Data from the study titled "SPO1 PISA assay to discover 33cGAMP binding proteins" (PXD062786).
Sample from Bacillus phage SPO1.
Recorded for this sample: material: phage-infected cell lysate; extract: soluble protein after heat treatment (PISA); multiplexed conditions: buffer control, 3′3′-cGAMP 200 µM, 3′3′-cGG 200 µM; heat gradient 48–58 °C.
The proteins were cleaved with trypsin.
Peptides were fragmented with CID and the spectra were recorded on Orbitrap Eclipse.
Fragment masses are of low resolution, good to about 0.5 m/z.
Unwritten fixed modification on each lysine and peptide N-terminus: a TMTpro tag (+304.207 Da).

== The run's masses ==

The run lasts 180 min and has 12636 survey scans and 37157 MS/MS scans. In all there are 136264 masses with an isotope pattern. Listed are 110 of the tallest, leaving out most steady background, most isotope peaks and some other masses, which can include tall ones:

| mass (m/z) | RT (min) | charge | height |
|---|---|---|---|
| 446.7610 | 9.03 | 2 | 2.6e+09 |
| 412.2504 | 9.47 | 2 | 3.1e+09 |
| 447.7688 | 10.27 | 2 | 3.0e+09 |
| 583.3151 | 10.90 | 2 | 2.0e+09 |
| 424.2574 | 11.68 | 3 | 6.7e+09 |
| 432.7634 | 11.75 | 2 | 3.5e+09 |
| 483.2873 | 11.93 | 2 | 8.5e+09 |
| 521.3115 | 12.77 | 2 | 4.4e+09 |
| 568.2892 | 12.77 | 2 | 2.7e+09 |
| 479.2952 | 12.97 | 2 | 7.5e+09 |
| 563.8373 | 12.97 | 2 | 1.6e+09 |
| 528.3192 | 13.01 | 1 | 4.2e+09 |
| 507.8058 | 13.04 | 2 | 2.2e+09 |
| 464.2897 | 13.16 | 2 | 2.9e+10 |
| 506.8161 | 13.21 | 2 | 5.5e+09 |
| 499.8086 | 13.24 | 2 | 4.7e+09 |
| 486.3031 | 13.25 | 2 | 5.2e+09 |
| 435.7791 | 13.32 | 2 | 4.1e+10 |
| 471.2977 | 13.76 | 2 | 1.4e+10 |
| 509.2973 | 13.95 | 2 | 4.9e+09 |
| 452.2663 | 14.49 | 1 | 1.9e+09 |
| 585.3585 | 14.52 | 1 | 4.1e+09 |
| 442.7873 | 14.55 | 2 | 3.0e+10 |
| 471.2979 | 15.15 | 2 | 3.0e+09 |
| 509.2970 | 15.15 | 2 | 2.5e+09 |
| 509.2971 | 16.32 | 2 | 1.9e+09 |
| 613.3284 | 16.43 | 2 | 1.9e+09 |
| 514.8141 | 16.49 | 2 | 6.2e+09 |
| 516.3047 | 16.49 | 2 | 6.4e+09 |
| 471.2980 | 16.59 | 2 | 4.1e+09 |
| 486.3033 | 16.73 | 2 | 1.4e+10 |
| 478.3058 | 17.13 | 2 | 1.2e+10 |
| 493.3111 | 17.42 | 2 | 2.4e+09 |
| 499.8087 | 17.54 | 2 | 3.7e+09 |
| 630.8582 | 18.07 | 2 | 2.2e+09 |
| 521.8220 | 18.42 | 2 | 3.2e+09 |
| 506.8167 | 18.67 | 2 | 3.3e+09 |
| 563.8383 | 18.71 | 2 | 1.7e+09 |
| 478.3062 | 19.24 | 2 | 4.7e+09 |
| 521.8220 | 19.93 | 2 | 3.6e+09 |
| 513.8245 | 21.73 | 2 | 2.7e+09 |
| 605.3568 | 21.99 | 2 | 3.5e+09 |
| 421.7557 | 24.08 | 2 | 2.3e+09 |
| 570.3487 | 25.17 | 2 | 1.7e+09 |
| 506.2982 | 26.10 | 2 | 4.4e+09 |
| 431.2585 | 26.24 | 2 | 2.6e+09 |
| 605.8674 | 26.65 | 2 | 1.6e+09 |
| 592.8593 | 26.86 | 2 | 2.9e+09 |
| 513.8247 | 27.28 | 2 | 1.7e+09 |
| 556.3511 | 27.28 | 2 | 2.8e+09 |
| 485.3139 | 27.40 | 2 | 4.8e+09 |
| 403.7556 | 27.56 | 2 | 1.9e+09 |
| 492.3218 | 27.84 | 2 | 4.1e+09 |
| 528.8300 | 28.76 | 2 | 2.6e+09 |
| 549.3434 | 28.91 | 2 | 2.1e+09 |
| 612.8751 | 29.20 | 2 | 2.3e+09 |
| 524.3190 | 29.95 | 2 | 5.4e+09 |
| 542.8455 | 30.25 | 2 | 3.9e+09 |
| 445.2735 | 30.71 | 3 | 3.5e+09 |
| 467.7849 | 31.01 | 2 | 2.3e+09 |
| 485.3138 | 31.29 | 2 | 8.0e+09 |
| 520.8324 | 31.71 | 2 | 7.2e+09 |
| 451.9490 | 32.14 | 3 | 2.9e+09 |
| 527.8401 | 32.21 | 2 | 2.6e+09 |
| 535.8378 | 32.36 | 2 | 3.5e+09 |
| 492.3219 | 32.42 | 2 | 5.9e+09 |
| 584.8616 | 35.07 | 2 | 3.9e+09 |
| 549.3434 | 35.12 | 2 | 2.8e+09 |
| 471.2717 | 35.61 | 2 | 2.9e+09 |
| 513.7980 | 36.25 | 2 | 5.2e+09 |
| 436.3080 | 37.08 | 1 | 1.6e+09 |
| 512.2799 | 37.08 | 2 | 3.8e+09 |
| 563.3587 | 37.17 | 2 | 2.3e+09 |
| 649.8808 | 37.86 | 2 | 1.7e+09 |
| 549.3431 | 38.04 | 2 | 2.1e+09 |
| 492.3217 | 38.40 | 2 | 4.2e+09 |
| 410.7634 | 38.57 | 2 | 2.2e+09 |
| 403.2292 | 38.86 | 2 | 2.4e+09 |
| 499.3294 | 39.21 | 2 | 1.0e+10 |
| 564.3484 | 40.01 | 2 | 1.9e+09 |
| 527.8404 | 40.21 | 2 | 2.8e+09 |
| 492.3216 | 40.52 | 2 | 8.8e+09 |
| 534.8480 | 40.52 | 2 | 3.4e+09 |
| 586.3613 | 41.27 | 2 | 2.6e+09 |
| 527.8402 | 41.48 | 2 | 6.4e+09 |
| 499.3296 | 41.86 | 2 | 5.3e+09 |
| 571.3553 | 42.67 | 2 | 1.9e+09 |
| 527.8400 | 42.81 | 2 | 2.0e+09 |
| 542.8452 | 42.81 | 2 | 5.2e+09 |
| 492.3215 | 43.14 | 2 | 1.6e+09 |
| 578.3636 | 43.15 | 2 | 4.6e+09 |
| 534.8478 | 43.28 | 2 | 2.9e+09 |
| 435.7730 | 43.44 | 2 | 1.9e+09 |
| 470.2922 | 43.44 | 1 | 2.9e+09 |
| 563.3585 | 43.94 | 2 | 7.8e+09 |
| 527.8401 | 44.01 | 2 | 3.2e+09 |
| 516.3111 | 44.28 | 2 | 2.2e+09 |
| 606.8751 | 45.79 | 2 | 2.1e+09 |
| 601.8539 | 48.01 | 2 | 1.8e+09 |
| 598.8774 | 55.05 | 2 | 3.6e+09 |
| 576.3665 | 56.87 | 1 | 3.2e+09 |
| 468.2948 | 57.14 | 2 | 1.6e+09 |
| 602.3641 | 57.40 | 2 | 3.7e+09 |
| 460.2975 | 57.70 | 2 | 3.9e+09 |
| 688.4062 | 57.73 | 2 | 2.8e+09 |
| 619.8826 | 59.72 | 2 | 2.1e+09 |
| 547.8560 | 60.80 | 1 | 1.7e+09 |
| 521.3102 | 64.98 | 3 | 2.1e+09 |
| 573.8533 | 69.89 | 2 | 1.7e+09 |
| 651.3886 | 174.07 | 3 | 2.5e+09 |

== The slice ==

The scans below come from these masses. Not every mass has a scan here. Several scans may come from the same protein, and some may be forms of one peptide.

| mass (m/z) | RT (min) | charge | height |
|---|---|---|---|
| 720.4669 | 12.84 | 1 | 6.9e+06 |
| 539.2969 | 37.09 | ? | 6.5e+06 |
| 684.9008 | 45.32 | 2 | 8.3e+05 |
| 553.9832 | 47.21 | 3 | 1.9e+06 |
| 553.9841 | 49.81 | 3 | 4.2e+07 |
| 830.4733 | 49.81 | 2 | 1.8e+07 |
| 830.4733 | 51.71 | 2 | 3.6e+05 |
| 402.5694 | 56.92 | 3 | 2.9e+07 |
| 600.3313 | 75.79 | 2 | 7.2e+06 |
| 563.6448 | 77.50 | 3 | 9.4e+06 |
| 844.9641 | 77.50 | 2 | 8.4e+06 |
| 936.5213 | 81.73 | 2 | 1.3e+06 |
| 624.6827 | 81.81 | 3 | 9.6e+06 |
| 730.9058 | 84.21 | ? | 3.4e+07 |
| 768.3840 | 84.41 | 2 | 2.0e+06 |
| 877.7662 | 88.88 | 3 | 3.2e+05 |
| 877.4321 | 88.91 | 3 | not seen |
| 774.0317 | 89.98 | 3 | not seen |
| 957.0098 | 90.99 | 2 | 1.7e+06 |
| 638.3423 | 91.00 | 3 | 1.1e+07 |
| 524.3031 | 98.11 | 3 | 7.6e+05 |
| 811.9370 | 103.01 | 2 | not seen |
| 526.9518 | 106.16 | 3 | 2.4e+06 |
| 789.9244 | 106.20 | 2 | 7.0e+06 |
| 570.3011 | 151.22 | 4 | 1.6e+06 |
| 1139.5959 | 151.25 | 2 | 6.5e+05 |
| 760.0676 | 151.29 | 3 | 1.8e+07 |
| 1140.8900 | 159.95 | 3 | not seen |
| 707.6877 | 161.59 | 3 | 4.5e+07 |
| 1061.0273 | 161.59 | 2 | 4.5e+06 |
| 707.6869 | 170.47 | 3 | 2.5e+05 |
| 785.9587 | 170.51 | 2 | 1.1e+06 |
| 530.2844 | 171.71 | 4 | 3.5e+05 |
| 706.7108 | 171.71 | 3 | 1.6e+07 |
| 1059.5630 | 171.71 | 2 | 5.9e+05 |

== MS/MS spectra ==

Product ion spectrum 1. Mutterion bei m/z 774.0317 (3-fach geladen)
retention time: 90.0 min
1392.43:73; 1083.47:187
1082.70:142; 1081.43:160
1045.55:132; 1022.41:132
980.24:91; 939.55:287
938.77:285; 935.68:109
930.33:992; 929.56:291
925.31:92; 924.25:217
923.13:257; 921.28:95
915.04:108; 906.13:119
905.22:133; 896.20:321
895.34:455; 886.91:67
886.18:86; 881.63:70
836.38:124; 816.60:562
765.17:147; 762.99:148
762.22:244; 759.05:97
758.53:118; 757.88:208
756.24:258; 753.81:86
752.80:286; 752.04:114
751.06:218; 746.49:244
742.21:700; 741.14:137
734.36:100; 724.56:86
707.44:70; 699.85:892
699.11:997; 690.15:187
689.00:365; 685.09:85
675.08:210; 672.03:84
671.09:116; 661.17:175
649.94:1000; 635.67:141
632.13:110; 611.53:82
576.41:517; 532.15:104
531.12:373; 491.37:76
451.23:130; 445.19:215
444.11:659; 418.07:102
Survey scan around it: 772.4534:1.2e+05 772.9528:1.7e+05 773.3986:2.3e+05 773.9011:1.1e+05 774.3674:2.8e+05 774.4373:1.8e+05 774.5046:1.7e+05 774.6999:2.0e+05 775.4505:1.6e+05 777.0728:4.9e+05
Peak assignments: [(444.11, "y4"), (531.12, "y5 +S"), (632.13, "y6 +T"), (689.00, "y7 +G"), (923.13, "y9 +FS"), (1022.41, "y10 +V"), (742.21, "y14^2"), (699.11, "b9^2"), (816.60, "b11^2 +FS"), (895.34, "b13^2 +GT"), (938.77, "b14^2 +S"), (671.09, "y7-18"), (445.19, "y4 M+1"), (532.15, "y5 M+1"), (690.15, "y7 M+1")]
Interpretation: QQM(ox)EEQGFVFSGTSPDGR, strong

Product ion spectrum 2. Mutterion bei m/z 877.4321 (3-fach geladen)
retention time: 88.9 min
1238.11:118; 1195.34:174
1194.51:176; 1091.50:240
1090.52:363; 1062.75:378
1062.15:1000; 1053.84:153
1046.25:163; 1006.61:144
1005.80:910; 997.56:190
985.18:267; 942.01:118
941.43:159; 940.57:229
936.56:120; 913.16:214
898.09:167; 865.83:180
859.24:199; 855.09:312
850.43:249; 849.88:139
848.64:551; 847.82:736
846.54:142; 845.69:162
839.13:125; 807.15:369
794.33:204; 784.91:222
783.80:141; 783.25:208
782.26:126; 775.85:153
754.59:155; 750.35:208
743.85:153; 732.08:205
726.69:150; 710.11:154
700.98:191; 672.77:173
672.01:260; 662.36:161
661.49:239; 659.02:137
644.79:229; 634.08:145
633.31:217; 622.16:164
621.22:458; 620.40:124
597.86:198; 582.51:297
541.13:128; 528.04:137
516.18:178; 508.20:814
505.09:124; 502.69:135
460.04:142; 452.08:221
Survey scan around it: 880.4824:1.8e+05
Peak assignments: [(508.20, "y2 +GK"), (621.22, "y3 +L"), (750.35, "y4 +E"), (807.15, "y5 +G"), (936.56, "y6 +E"), (541.13, "b2 +VH"), (516.18, "b6^2"), (1194.51, "b7 +Y"), (597.86, "b7^2"), (633.31, "b8^2 +A"), (783.25, "b11^2 +GEN"), (847.82, "b12^2 +E"), (1005.80, "b15^2 +EGE"), (1062.15, "b16^2 +L"), (1090.52, "b17^2 +G"), (622.16, "y3 M+1")]
Interpretation: VHPDDYYAGENEEGELGK, very strong

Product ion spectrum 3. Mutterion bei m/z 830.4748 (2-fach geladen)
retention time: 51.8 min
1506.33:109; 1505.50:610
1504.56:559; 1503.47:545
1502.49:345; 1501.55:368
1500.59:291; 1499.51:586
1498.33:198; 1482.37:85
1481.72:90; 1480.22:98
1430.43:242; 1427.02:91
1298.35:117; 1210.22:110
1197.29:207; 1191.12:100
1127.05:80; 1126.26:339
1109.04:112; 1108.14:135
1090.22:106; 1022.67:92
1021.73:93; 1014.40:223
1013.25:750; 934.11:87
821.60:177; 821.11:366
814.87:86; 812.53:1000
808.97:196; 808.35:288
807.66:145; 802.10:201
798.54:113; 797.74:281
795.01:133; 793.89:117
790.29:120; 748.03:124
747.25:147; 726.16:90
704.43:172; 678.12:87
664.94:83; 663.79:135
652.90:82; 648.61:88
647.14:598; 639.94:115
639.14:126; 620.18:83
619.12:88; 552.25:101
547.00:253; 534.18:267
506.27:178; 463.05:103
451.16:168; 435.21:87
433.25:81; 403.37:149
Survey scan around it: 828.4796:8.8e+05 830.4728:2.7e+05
Peak assignments: [(451.16, "y1 +K"), (552.25, "y2 +T"), (639.14, "y3 +S"), (726.16, "y4 +S"), (1013.25, "y7 +GET"), (1126.26, "y8 +I"), (1197.29, "y9 +A"), (1298.35, "y10 +T"), (463.05, "b2 +GT"), (647.14, "b4 +AI"), (934.11, "b7 +GET"), (1108.14, "b9 +SS"), (1090.22, "b9-18"), (435.21, "a2"), (506.27, "a3"), (619.12, "a4"), (534.18, "b3 or y2-18"), (821.11, "parent-18^2"), (1014.40, "y7 M+1"), (1109.04, "b9 M+1")]
Interpretation: GTAIGETSSTK, very strong

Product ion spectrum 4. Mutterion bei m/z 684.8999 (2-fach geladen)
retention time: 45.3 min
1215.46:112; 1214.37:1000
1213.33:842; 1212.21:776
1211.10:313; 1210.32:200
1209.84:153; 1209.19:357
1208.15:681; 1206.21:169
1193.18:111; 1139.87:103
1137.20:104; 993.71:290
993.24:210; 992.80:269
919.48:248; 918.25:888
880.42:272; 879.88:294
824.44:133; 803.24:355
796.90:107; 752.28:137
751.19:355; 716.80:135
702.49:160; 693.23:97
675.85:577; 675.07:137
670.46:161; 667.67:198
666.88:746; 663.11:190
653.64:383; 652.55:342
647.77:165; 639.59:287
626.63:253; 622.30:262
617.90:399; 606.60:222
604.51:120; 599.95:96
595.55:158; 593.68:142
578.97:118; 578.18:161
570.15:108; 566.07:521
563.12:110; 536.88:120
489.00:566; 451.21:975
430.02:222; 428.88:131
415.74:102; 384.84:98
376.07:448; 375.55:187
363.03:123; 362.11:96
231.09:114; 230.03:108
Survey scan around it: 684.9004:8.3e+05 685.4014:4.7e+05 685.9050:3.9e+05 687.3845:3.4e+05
Peak assignments: [(451.21, "y1 +K"), (566.07, "y2 +D"), (751.19, "y5 +GGA"), (880.42, "y6 +E"), (993.24, "y7 +I"), (376.07, "b1 +A"), (489.00, "b2 +I"), (675.07, "b4 +EG"), (803.24, "b6 +GA"), (918.25, "b7 +D"), (675.85, "parent-18^2"), (752.28, "y5 M+1")]
Interpretation: AIEGGADK, moderate

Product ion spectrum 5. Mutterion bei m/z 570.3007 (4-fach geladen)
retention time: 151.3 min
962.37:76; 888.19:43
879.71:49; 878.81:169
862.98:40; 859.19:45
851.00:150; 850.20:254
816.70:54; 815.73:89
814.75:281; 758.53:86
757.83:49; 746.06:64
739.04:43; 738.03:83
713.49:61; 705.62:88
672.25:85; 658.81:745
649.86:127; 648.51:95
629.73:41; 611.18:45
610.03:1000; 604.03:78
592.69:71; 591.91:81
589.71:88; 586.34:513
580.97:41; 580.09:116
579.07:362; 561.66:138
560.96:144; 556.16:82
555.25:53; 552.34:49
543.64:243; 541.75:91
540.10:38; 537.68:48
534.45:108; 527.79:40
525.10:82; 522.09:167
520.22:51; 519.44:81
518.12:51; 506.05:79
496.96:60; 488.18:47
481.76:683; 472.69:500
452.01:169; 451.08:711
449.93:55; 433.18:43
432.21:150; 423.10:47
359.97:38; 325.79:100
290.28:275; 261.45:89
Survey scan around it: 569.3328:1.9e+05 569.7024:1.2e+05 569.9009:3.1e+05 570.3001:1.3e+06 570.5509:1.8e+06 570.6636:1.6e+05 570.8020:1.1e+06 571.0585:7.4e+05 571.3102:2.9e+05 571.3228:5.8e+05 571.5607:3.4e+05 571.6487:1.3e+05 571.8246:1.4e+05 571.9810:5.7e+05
Peak assignments: [(451.08, "y1 +K"), (522.09, "y2 +A"), (261.45, "y2^2"), (579.07, "y3 +G"), (290.28, "y3^2"), (325.79, "y4^2 +A"), (541.75, "y8^2"), (658.81, "y10^2 +SM(ox)"), (518.12, "b2 +NV"), (962.37, "b6"), (481.76, "b6^2"), (672.25, "b9^2 +SM(ox)F"), (814.75, "b12^2 +GDI"), (850.20, "b13^2 +A"), (878.81, "b14^2 +G"), (589.71, "b8-18^2"), (758.53, "b11^2 or y12^2"), (452.01, "y1 M+1"), (580.09, "y3 M+1")]
Interpretation: NVEDTVSM(ox)FGDIAGAK, very strong

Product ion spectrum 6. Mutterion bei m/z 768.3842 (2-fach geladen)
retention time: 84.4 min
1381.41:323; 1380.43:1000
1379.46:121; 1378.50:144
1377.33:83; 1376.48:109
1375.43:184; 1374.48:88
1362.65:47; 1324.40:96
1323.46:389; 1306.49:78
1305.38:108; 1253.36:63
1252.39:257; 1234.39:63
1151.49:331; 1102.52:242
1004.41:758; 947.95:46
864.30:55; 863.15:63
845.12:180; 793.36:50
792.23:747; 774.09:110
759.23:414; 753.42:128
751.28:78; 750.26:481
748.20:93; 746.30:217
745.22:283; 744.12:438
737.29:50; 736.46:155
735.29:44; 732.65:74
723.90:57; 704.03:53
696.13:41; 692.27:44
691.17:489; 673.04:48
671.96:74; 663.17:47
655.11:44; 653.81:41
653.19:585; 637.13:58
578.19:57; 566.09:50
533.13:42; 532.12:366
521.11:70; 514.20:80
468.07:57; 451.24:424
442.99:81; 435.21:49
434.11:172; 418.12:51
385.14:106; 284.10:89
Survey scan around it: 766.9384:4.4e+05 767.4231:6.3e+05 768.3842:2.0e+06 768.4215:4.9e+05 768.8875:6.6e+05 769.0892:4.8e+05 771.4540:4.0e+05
Peak assignments: [(284.10, "y3 +AGH"), (385.14, "y4 +T"), (532.12, "y5 +F"), (744.12, "y7 +PD"), (845.12, "y8 +T"), (1102.52, "y11 +SGI"), (434.11, "b1 +E"), (521.11, "b2 +S"), (578.19, "b3 +G"), (691.17, "b4 +I"), (792.23, "b5 +T"), (1004.41, "b7 +PD"), (1151.49, "b8 +F"), (1252.39, "b9 +T"), (1323.46, "b10 +A"), (1380.43, "b11 +G"), (774.09, "b5-18"), (1234.39, "b9-18"), (1305.38, "b10-18"), (1362.65, "b11-18"), (663.17, "a4"), (759.23, "parent-18^2"), (435.21, "b1 M+1"), (533.13, "y5 M+1"), (692.27, "b4 M+1"), (793.36, "b5 M+1"), (1253.36, "b9 M+1"), (1306.49, "b10-18 M+1"), (1324.40, "b10 M+1"), (1381.41, "b11 M+1")]
Interpretation: ESGITPDFTAGH, very strong

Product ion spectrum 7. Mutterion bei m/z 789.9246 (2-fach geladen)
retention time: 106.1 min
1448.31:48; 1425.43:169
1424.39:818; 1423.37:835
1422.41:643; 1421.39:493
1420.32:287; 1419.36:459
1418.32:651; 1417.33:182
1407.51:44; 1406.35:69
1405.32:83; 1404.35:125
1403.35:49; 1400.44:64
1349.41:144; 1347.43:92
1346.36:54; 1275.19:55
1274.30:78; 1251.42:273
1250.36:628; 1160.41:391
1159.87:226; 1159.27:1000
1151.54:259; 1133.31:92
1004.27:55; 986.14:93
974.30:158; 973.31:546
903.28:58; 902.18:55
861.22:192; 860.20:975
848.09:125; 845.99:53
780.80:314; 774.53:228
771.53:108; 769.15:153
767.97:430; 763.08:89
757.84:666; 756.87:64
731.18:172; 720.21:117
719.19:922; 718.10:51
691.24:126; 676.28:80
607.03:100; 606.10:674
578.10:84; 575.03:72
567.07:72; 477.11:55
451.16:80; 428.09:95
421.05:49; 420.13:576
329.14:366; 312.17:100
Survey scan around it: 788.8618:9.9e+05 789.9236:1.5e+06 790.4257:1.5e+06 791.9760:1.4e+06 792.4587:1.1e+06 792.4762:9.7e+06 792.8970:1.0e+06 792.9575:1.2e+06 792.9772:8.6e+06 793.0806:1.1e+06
Peak assignments: [(329.14, "y3 +PGR"), (428.09, "y4 +V"), (575.03, "y5 +F"), (676.28, "y6 +T"), (763.08, "y7 +S"), (860.20, "y8 +P"), (973.31, "y9 +L"), (1159.27, "y11 +GE"), (420.13, "b1 +D"), (477.11, "b2 +G"), (606.10, "b3 +E"), (719.19, "b4 +L"), (903.28, "b6 +PS"), (1004.27, "b7 +T"), (1151.54, "b8 +F"), (1250.36, "b9 +V"), (1347.43, "b10 +P"), (1404.35, "b11 +G"), (1133.31, "b8-18"), (578.10, "a3"), (691.24, "a4"), (780.80, "parent-18^2"), (421.05, "b1 M+1"), (607.03, "b3 M+1"), (720.21, "b4 M+1"), (861.22, "y8 M+1"), (974.30, "y9 M+1"), (1251.42, "b9 M+1"), (1405.32, "b11 M+1")]
Interpretation: DGELPSTFVPGR, very strong

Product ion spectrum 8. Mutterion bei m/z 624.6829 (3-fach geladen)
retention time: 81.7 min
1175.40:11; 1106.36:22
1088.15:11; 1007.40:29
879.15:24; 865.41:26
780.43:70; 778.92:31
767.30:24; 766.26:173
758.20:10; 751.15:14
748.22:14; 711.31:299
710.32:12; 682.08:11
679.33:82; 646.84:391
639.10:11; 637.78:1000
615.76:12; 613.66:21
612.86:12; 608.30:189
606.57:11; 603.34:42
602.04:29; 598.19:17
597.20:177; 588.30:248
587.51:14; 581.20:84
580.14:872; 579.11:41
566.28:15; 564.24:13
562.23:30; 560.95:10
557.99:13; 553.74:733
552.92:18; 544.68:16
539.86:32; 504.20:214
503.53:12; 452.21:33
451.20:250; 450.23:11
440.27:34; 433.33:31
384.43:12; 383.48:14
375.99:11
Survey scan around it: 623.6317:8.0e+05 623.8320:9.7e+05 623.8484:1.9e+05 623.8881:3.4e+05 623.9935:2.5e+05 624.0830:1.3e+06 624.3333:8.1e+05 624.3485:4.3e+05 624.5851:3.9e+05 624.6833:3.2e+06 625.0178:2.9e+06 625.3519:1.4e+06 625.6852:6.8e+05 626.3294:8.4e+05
Peak assignments: [(451.20, "y1 +K"), (580.14, "y2 +E"), (679.33, "y3 +V"), (766.26, "y4 +S"), (865.41, "y5 +V"), (440.27, "b5^2"), (1007.40, "b6 +Q"), (504.20, "b6^2"), (1106.36, "b7 +V"), (553.74, "b7^2"), (597.20, "b8^2 +S"), (646.84, "b9^2 +V"), (711.31, "b10^2 +E"), (562.23, "y2-18"), (588.30, "b8-18^2"), (637.78, "b9-18^2"), (452.21, "y1 M+1"), (581.20, "y2 M+1"), (767.30, "y4 M+1")]
Interpretation: GLM(ox)EQQVSVEK, very strong

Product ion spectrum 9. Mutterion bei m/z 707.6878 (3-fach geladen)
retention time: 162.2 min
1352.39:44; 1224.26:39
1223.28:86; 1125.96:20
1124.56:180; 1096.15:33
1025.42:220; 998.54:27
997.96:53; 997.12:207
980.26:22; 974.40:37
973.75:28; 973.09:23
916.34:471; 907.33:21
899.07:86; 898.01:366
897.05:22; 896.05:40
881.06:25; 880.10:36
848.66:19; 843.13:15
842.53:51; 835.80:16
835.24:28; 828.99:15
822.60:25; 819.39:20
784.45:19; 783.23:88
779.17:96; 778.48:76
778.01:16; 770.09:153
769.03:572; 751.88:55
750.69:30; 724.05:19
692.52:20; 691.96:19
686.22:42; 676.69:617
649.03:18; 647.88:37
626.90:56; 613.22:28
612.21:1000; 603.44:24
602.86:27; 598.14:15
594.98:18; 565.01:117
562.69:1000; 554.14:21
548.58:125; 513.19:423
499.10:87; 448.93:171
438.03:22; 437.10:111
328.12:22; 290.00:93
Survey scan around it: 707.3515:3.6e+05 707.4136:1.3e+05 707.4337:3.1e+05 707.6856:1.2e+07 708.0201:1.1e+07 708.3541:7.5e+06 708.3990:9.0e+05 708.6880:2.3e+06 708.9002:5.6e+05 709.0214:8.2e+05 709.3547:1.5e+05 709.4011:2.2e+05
Peak assignments: [(290.00, "y2 +DR"), (437.10, "y3 +F"), (565.01, "y4 +Q"), (769.03, "y6 +GM(ox)"), (898.01, "y7 +E"), (997.12, "y8 +V"), (499.10, "y8^2"), (1096.15, "y9 +V"), (548.58, "y9^2"), (835.24, "y14^2"), (783.23, "b4"), (1025.42, "b6 +LE"), (513.19, "b6^2"), (1124.56, "b7 +V"), (562.69, "b7^2"), (1223.28, "b8 +V"), (612.21, "b8^2"), (1352.39, "b9 +E"), (676.69, "b9^2"), (779.17, "b11^2 +GM(ox)"), (916.34, "b13^2 +QF"), (973.75, "b14^2 +D"), (880.10, "y7-18"), (980.26, "y8-17"), (907.33, "b13-18^2"), (438.03, "y3 M+1"), (770.09, "y6 M+1"), (881.06, "y7-18 M+1"), (899.07, "y7 M+1"), (997.96, "y8 M+1"), (1224.26, "b8 M+1")]
Interpretation: FTTELEVVEGM(ox)QFDR, very strong

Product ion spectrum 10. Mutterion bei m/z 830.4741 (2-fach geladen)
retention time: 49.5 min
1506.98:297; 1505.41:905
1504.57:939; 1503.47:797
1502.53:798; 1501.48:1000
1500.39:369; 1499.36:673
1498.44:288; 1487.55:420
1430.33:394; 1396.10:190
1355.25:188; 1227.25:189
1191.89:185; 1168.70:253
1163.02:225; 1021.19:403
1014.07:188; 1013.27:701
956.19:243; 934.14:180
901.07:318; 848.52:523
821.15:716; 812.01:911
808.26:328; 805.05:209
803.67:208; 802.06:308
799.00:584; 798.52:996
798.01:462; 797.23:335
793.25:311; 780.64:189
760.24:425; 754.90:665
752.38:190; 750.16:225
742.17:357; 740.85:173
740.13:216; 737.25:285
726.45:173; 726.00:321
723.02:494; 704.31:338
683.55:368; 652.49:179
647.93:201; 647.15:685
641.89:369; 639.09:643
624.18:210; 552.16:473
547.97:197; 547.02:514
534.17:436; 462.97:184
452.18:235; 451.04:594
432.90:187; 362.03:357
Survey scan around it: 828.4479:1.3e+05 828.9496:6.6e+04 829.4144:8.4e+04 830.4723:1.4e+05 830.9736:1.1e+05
Same precursor as scan 3, but 2 min earlier. The peaks in common include scan 3's b2, b4, b7, y1, y2, y3 and y7.
Peak assignments: [(451.04, "y1 +K"), (552.16, "y2 +T"), (639.09, "y3 +S"), (956.19, "y6 +ETS"), (1013.27, "y7 +G"), (362.03, "b1 +G"), (462.97, "b2 +T"), (534.17, "b3 +A"), (647.15, "b4 +I"), (704.31, "b5 +G"), (934.14, "b7 +ET"), (1021.19, "b8 +S"), (821.15, "parent-18^2"), (452.18, "y1 M+1")]
Interpretation: GTAIGETSSTK, very strong

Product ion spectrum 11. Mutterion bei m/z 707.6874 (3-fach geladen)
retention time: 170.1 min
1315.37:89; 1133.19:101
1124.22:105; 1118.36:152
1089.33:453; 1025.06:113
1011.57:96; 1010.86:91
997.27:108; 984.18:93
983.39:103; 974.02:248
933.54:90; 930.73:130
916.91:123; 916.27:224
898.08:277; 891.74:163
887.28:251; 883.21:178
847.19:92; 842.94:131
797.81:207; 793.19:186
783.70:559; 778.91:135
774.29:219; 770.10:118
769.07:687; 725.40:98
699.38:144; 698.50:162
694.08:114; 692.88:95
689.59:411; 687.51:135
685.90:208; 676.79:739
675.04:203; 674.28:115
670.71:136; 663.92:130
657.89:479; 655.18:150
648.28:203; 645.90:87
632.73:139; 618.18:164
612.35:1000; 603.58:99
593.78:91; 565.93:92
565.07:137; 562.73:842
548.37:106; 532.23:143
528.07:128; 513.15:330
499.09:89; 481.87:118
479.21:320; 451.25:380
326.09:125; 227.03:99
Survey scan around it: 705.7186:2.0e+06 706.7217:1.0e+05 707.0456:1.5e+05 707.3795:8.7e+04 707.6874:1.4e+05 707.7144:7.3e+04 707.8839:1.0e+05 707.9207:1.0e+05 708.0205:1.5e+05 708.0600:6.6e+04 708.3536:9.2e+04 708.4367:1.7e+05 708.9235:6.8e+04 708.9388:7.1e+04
The same precursor as scan 9, but 8 min later. Recurring here: scan 9's b11^2, b13^2, b14^2, y4, y6, y7, y8 and y8^2.
Peak assignments: [(565.07, "y4"), (769.07, "y6 +GM(ox)"), (898.08, "y7 +E"), (997.27, "y8 +V"), (499.09, "y8^2"), (513.15, "b6^2"), (1124.22, "b7 +V"), (562.73, "b7^2"), (612.35, "b8^2 +V"), (676.79, "b9^2 +E"), (778.91, "b11^2 +GM(ox)"), (842.94, "b12^2 +Q"), (916.27, "b13^2 +F"), (974.02, "b14^2 +D"), (694.08, "y5-18"), (770.10, "y6 M+1")]
Interpretation: FTTELEVVEGM(ox)QFDR, strong

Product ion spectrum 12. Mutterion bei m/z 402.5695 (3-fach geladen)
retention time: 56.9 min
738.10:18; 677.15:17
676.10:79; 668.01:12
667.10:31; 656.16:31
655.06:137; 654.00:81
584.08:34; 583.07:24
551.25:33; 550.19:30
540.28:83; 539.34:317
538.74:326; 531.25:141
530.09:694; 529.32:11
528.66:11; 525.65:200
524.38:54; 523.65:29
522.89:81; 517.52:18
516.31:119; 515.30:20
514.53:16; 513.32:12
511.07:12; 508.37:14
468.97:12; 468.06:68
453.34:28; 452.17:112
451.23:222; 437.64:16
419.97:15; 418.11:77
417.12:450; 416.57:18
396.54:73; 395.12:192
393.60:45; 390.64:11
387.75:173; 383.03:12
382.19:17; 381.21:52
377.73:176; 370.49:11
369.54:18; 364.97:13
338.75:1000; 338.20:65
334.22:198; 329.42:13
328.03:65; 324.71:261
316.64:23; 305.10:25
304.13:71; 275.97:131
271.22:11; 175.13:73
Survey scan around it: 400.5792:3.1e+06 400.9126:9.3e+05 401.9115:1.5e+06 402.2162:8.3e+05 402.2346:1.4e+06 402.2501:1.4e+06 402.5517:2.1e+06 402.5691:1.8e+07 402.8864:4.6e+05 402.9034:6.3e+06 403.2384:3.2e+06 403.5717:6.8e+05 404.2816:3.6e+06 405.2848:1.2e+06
Peak assignments: [(175.13, "y1 +R"), (304.13, "y2 +E"), (417.12, "y3 +I"), (530.09, "y4 +L"), (334.22, "y5^2 +H"), (468.06, "b1 +Y"), (539.34, "b2 +A"), (338.75, "b3^2 +H"), (395.12, "b4^2 +L"), (516.31, "b6^2 +IE"), (418.11, "y3 M+1"), (468.97, "b1 M+1"), (531.25, "y4 M+1"), (540.28, "b2 M+1")]
Interpretation: YAHLIER, very strong

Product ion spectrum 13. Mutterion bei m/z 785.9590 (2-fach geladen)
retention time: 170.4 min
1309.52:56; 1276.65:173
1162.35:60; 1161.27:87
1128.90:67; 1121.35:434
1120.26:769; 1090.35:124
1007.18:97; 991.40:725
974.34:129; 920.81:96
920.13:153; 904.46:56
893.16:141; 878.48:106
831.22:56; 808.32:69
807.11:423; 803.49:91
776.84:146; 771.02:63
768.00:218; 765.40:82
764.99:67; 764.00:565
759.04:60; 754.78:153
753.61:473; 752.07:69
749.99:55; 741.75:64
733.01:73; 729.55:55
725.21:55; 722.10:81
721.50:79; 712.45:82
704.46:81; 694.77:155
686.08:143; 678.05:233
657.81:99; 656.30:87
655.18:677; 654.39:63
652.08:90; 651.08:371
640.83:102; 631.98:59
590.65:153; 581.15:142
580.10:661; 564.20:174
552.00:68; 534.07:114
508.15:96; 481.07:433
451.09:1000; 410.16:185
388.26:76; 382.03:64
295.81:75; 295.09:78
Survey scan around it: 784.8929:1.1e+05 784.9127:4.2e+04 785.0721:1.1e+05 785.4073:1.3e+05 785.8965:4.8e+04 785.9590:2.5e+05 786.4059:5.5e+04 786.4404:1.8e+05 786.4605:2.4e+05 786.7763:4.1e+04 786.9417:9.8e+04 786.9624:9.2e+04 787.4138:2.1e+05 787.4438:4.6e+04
Peak assignments: [(451.09, "y1 +K"), (564.20, "y2 +I"), (678.05, "y3 +N"), (807.11, "y4 +E"), (878.48, "y5 +A"), (764.00, "b4"), (893.16, "b5 +E"), (1007.18, "b6 +N"), (1120.26, "b7 +I"), (776.84, "parent-18^2"), (764.99, "b4 M+1"), (1121.35, "b7 M+1")]
Interpretation: M(ox)LQAENIK, very weak

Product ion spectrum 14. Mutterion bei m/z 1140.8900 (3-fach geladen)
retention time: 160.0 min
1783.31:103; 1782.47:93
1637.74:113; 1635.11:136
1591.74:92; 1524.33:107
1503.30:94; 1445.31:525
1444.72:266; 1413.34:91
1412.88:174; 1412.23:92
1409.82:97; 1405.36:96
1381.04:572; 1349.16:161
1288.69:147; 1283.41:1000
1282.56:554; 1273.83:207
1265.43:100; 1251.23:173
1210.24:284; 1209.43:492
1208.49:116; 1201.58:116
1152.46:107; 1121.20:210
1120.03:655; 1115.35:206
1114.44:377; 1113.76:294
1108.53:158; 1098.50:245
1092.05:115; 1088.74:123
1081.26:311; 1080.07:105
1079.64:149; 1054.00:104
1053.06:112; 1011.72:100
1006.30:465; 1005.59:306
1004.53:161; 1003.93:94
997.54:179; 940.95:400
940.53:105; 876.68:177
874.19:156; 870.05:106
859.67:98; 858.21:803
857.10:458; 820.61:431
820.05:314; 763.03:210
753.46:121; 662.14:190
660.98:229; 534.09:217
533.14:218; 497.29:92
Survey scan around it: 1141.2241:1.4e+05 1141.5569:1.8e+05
Peak assignments: nothing assigned
Interpretation: no confident match

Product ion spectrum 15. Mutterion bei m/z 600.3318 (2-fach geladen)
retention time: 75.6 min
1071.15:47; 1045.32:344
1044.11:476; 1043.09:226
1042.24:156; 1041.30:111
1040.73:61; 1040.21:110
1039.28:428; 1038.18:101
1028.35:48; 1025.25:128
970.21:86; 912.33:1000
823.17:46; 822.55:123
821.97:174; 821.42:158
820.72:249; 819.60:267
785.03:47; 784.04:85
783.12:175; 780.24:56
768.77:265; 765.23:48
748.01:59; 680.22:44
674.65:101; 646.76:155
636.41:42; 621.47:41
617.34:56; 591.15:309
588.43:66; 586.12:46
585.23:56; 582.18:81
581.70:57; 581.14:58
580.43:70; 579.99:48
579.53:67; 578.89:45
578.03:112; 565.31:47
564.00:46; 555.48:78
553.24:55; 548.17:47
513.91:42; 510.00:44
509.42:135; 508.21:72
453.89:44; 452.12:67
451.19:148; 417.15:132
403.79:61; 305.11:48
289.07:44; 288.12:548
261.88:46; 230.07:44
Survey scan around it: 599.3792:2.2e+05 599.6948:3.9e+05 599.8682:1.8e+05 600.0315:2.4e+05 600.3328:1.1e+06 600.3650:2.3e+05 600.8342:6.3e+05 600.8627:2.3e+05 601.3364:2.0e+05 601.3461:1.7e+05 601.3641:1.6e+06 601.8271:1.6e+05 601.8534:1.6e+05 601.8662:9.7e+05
Peak assignments: [(288.12, "y2 +LR"), (417.15, "y3 +E"), (553.24, "b2 +FT"), (912.33, "b5 +TEE"), (765.23, "b4-18"), (591.15, "parent-18^2")]
Interpretation: FTTEELR, strong

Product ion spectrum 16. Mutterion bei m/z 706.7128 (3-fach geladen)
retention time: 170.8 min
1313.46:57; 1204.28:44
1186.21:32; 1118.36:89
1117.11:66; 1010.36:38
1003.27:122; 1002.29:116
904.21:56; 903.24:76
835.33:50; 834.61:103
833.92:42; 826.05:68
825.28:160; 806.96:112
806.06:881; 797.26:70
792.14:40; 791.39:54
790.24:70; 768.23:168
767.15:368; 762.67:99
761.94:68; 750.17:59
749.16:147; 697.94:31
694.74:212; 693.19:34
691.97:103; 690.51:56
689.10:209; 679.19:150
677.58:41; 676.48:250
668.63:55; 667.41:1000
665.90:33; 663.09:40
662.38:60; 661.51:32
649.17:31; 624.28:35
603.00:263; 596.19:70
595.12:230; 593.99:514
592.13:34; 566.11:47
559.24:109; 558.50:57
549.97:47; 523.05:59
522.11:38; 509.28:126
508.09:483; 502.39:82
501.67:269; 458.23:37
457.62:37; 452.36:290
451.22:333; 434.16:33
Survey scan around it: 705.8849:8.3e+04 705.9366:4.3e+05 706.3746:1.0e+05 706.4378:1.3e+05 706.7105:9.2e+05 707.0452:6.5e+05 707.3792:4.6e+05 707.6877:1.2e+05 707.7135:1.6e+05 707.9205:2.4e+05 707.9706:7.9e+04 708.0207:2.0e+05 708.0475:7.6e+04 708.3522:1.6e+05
Peak assignments: [(451.22, "y1 +K"), (508.09, "y2 +G"), (767.15, "y5 +GDS"), (457.62, "y6^2 +F"), (558.50, "y8^2 +DS"), (790.24, "b4"), (903.24, "b5 +L"), (1002.29, "b6 +V"), (559.24, "b7^2 +D"), (1204.28, "b8 +S"), (603.00, "b8^2"), (676.48, "b9^2 +F"), (762.67, "b11^2 +GD"), (806.06, "b12^2 +S"), (749.16, "y5-18"), (593.99, "b8-18^2"), (667.41, "b9-18^2"), (825.28, "b13-18^2"), (501.67, "y7^2 or b6^2"), (509.28, "y2 M+1"), (768.23, "y5 M+1"), (904.21, "b5 M+1")]
Interpretation: ELDQLVDSFGDSGK, very strong

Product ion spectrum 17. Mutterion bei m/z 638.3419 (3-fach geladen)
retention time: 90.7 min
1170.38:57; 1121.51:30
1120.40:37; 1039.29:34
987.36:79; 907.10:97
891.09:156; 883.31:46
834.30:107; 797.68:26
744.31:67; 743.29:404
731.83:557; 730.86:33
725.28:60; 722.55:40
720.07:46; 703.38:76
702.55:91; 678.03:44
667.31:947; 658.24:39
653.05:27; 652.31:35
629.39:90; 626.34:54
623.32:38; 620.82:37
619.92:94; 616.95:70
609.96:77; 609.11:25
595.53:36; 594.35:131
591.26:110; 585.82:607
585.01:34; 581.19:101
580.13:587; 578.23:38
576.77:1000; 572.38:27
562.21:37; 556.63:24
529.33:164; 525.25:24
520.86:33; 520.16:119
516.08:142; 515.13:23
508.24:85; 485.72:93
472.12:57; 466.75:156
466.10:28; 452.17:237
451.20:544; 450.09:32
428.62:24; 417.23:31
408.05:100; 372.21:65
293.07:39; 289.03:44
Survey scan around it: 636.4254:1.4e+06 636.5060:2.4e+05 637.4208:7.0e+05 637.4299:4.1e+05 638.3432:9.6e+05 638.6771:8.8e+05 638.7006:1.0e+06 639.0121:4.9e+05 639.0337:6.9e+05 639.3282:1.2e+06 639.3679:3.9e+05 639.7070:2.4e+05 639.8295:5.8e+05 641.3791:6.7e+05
Peak assignments: [(451.20, "y1 +K"), (580.13, "y2 +E"), (743.29, "y3 +Y"), (472.12, "y5^2 +SL"), (485.72, "b6^2"), (529.33, "b7^2 +S"), (1170.38, "b8 +L"), (585.82, "b8^2"), (667.31, "b9^2 +Y"), (731.83, "b10^2 +E"), (562.21, "y2-18"), (725.28, "y3-18"), (520.16, "b7-18^2"), (576.77, "b8-18^2"), (581.19, "y2 M+1"), (744.31, "y3 M+1")]
Interpretation: SSAQYESLYEK, very strong

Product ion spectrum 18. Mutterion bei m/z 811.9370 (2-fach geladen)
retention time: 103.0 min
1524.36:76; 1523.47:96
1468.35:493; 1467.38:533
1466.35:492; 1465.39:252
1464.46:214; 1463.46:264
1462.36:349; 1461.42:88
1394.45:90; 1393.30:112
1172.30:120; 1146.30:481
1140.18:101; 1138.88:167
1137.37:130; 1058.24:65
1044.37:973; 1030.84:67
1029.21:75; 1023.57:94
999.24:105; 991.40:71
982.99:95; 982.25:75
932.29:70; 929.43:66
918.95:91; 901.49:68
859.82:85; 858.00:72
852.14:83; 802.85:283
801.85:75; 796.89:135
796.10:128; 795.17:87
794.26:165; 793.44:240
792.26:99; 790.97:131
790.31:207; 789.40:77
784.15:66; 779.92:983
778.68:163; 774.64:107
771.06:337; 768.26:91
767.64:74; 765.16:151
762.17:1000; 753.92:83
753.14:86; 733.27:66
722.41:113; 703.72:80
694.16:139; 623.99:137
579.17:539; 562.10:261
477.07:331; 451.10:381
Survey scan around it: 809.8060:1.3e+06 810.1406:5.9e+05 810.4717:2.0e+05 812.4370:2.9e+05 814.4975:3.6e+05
Peak assignments: [(451.10, "y1 +K"), (579.17, "y2 +Q"), (694.16, "y3 +D"), (765.16, "y4 +A"), (852.14, "y5 +S"), (999.24, "y6 +F"), (1146.30, "y7 +F"), (477.07, "b2 +GD"), (623.99, "b3 +F"), (771.06, "b4 +F"), (858.00, "b5 +S"), (929.43, "b6 +A"), (1044.37, "b7 +D"), (1172.30, "b8 +Q"), (562.10, "y2-17"), (982.25, "y6-17"), (753.14, "b4-18"), (802.85, "parent-18^2")]
Interpretation: GDFFSADQK, very strong

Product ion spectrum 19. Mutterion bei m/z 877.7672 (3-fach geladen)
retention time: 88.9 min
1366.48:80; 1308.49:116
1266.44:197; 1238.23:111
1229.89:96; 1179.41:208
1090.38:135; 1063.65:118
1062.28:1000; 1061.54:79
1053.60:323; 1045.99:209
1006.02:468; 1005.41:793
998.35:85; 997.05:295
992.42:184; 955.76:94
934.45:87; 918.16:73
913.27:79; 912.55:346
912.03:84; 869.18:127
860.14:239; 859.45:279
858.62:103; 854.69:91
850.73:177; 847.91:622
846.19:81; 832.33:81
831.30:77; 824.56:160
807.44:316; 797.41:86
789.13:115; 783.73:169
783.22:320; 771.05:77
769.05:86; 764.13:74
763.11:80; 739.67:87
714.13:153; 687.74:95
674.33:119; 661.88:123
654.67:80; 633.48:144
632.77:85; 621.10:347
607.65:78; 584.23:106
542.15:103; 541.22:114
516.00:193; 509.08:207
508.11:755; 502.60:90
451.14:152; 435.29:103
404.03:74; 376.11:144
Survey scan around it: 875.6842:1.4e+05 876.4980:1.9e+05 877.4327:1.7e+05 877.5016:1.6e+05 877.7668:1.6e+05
Peak assignments: [(451.14, "y1 +K"), (508.11, "y2 +G"), (621.10, "y3 +L"), (807.44, "y5 +GE"), (1179.41, "y8 +NEE"), (1308.49, "y9 +E"), (654.67, "y9^2"), (541.22, "b2 +VH"), (516.00, "b6^2"), (633.48, "b8^2 +YA"), (661.88, "b9^2 +G"), (783.22, "b11^2 +EN"), (847.91, "b12^2 +E"), (912.55, "b13^2 +E"), (1005.41, "b15^2 +GE"), (1062.28, "b16^2 +L"), (1090.38, "b17^2 +G"), (918.16, "y6-18"), (674.33, "y10-18^2"), (376.11, "a1"), (509.08, "y2 M+1")]
Interpretation: VHPDDYYAGENEEGELGK as its M+1 isotope, very strong

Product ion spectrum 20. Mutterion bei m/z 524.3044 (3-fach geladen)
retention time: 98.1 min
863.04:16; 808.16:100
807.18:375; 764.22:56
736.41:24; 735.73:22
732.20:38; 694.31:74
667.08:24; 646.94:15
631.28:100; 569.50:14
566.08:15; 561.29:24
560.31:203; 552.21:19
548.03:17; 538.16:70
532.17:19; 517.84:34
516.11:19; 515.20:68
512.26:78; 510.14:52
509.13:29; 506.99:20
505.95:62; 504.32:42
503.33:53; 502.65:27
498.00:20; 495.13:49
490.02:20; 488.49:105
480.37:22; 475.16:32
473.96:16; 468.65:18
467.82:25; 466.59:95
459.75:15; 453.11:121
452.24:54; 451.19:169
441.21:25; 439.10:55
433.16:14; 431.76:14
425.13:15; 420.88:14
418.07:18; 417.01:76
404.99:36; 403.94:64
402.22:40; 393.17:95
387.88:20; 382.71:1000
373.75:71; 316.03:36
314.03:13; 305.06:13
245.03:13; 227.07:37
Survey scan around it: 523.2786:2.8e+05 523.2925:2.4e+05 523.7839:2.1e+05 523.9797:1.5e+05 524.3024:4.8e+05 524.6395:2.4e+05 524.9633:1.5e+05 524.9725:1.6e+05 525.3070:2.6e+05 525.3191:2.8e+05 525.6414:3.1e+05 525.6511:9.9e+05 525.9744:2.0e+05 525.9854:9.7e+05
Peak assignments: nothing assigned
Interpretation: no confident match

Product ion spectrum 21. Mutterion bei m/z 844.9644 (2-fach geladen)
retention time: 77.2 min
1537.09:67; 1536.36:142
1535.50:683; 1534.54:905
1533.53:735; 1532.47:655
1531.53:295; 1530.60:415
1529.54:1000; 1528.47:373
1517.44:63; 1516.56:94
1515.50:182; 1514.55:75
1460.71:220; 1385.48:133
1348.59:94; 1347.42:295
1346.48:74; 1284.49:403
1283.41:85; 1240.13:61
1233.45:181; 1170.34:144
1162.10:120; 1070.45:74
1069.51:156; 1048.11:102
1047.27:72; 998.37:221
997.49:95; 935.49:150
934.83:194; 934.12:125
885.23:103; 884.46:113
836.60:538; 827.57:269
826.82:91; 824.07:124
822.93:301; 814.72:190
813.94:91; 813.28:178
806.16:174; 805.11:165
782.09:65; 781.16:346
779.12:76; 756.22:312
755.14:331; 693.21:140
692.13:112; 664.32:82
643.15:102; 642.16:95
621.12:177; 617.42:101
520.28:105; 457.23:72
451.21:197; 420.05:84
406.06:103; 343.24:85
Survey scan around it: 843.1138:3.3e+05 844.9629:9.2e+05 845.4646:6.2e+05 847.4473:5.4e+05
Peak assignments: [(343.24, "y3 +PAR"), (457.23, "y4 +N"), (642.16, "y6 +NA"), (755.14, "y7 +L"), (884.46, "y8 +E"), (997.49, "y9 +L"), (1283.41, "y12 +NTA"), (406.06, "b1 +T"), (520.28, "b2 +N"), (621.12, "b3 +T"), (692.13, "b4 +A"), (805.11, "b5 +L"), (1047.27, "b7 +EL"), (1346.48, "b10 +NAN"), (1514.55, "b12 +PA"), (664.32, "a4"), (836.60, "parent-17^2")]
Interpretation: TNTALELNANPAR, strong

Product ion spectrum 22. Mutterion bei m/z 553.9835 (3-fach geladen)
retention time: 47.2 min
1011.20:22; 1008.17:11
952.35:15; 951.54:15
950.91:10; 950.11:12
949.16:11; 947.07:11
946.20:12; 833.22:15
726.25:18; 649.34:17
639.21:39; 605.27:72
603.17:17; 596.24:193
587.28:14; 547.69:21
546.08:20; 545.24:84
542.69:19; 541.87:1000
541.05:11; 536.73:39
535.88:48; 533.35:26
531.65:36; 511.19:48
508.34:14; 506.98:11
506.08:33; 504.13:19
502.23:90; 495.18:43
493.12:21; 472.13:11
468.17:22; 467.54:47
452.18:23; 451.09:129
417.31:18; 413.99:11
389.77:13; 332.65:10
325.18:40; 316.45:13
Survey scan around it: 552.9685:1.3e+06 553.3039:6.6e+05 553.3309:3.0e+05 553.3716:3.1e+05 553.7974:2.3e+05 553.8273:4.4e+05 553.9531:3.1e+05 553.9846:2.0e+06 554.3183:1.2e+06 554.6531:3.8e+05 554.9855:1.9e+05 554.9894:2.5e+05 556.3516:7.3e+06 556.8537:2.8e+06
Peak assignments: [(451.09, "y1 +K"), (639.21, "y3 +ST"), (511.19, "b8^2"), (605.27, "b10^2 +ST"), (502.23, "b8-18^2"), (596.24, "b10-18^2"), (452.18, "y1 M+1")]
Interpretation: GTAIGETSSTK, strong

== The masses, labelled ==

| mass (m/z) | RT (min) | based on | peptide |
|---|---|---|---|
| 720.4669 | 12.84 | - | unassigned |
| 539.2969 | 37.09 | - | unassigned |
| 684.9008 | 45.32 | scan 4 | AIEGGADK (uncertain) |
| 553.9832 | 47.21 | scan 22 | GTAIGETSSTK |
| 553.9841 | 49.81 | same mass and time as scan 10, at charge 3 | GTAIGETSSTK |
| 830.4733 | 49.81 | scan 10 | GTAIGETSSTK |
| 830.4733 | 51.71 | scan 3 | GTAIGETSSTK |
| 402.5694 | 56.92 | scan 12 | YAHLIER |
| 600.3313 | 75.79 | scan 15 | FTTEELR |
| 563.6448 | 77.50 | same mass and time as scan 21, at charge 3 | TNTALELNANPAR |
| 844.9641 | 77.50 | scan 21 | TNTALELNANPAR |
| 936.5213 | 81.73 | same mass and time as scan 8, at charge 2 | GLM(ox)EQQVSVEK |
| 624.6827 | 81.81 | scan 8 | GLM(ox)EQQVSVEK |
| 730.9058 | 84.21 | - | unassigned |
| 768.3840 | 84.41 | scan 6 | ESGITPDFTAGH |
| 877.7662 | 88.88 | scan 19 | VHPDDYYAGENEEGELGK as its M+1 isotope |
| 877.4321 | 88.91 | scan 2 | VHPDDYYAGENEEGELGK |
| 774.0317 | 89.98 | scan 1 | QQM(ox)EEQGFVFSGTSPDGR |
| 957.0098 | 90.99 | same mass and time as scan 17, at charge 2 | SSAQYESLYEK |
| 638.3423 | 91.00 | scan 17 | SSAQYESLYEK |
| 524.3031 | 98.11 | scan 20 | unassigned |
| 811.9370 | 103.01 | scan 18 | GDFFSADQK |
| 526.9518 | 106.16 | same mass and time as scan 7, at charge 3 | DGELPSTFVPGR |
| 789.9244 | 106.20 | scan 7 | DGELPSTFVPGR |
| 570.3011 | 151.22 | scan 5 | NVEDTVSM(ox)FGDIAGAK |
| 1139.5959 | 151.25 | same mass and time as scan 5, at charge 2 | NVEDTVSM(ox)FGDIAGAK |
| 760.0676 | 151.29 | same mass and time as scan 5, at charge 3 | NVEDTVSM(ox)FGDIAGAK |
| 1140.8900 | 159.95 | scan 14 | unassigned |
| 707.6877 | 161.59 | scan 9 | FTTELEVVEGM(ox)QFDR |
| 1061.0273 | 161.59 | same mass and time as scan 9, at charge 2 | FTTELEVVEGM(ox)QFDR |
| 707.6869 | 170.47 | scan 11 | FTTELEVVEGM(ox)QFDR |
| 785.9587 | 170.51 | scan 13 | M(ox)LQAENIK (only a guess) |
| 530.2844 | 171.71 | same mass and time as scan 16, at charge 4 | ELDQLVDSFGDSGK |
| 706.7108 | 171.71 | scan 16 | ELDQLVDSFGDSGK |
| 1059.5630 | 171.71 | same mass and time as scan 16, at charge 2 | ELDQLVDSFGDSGK |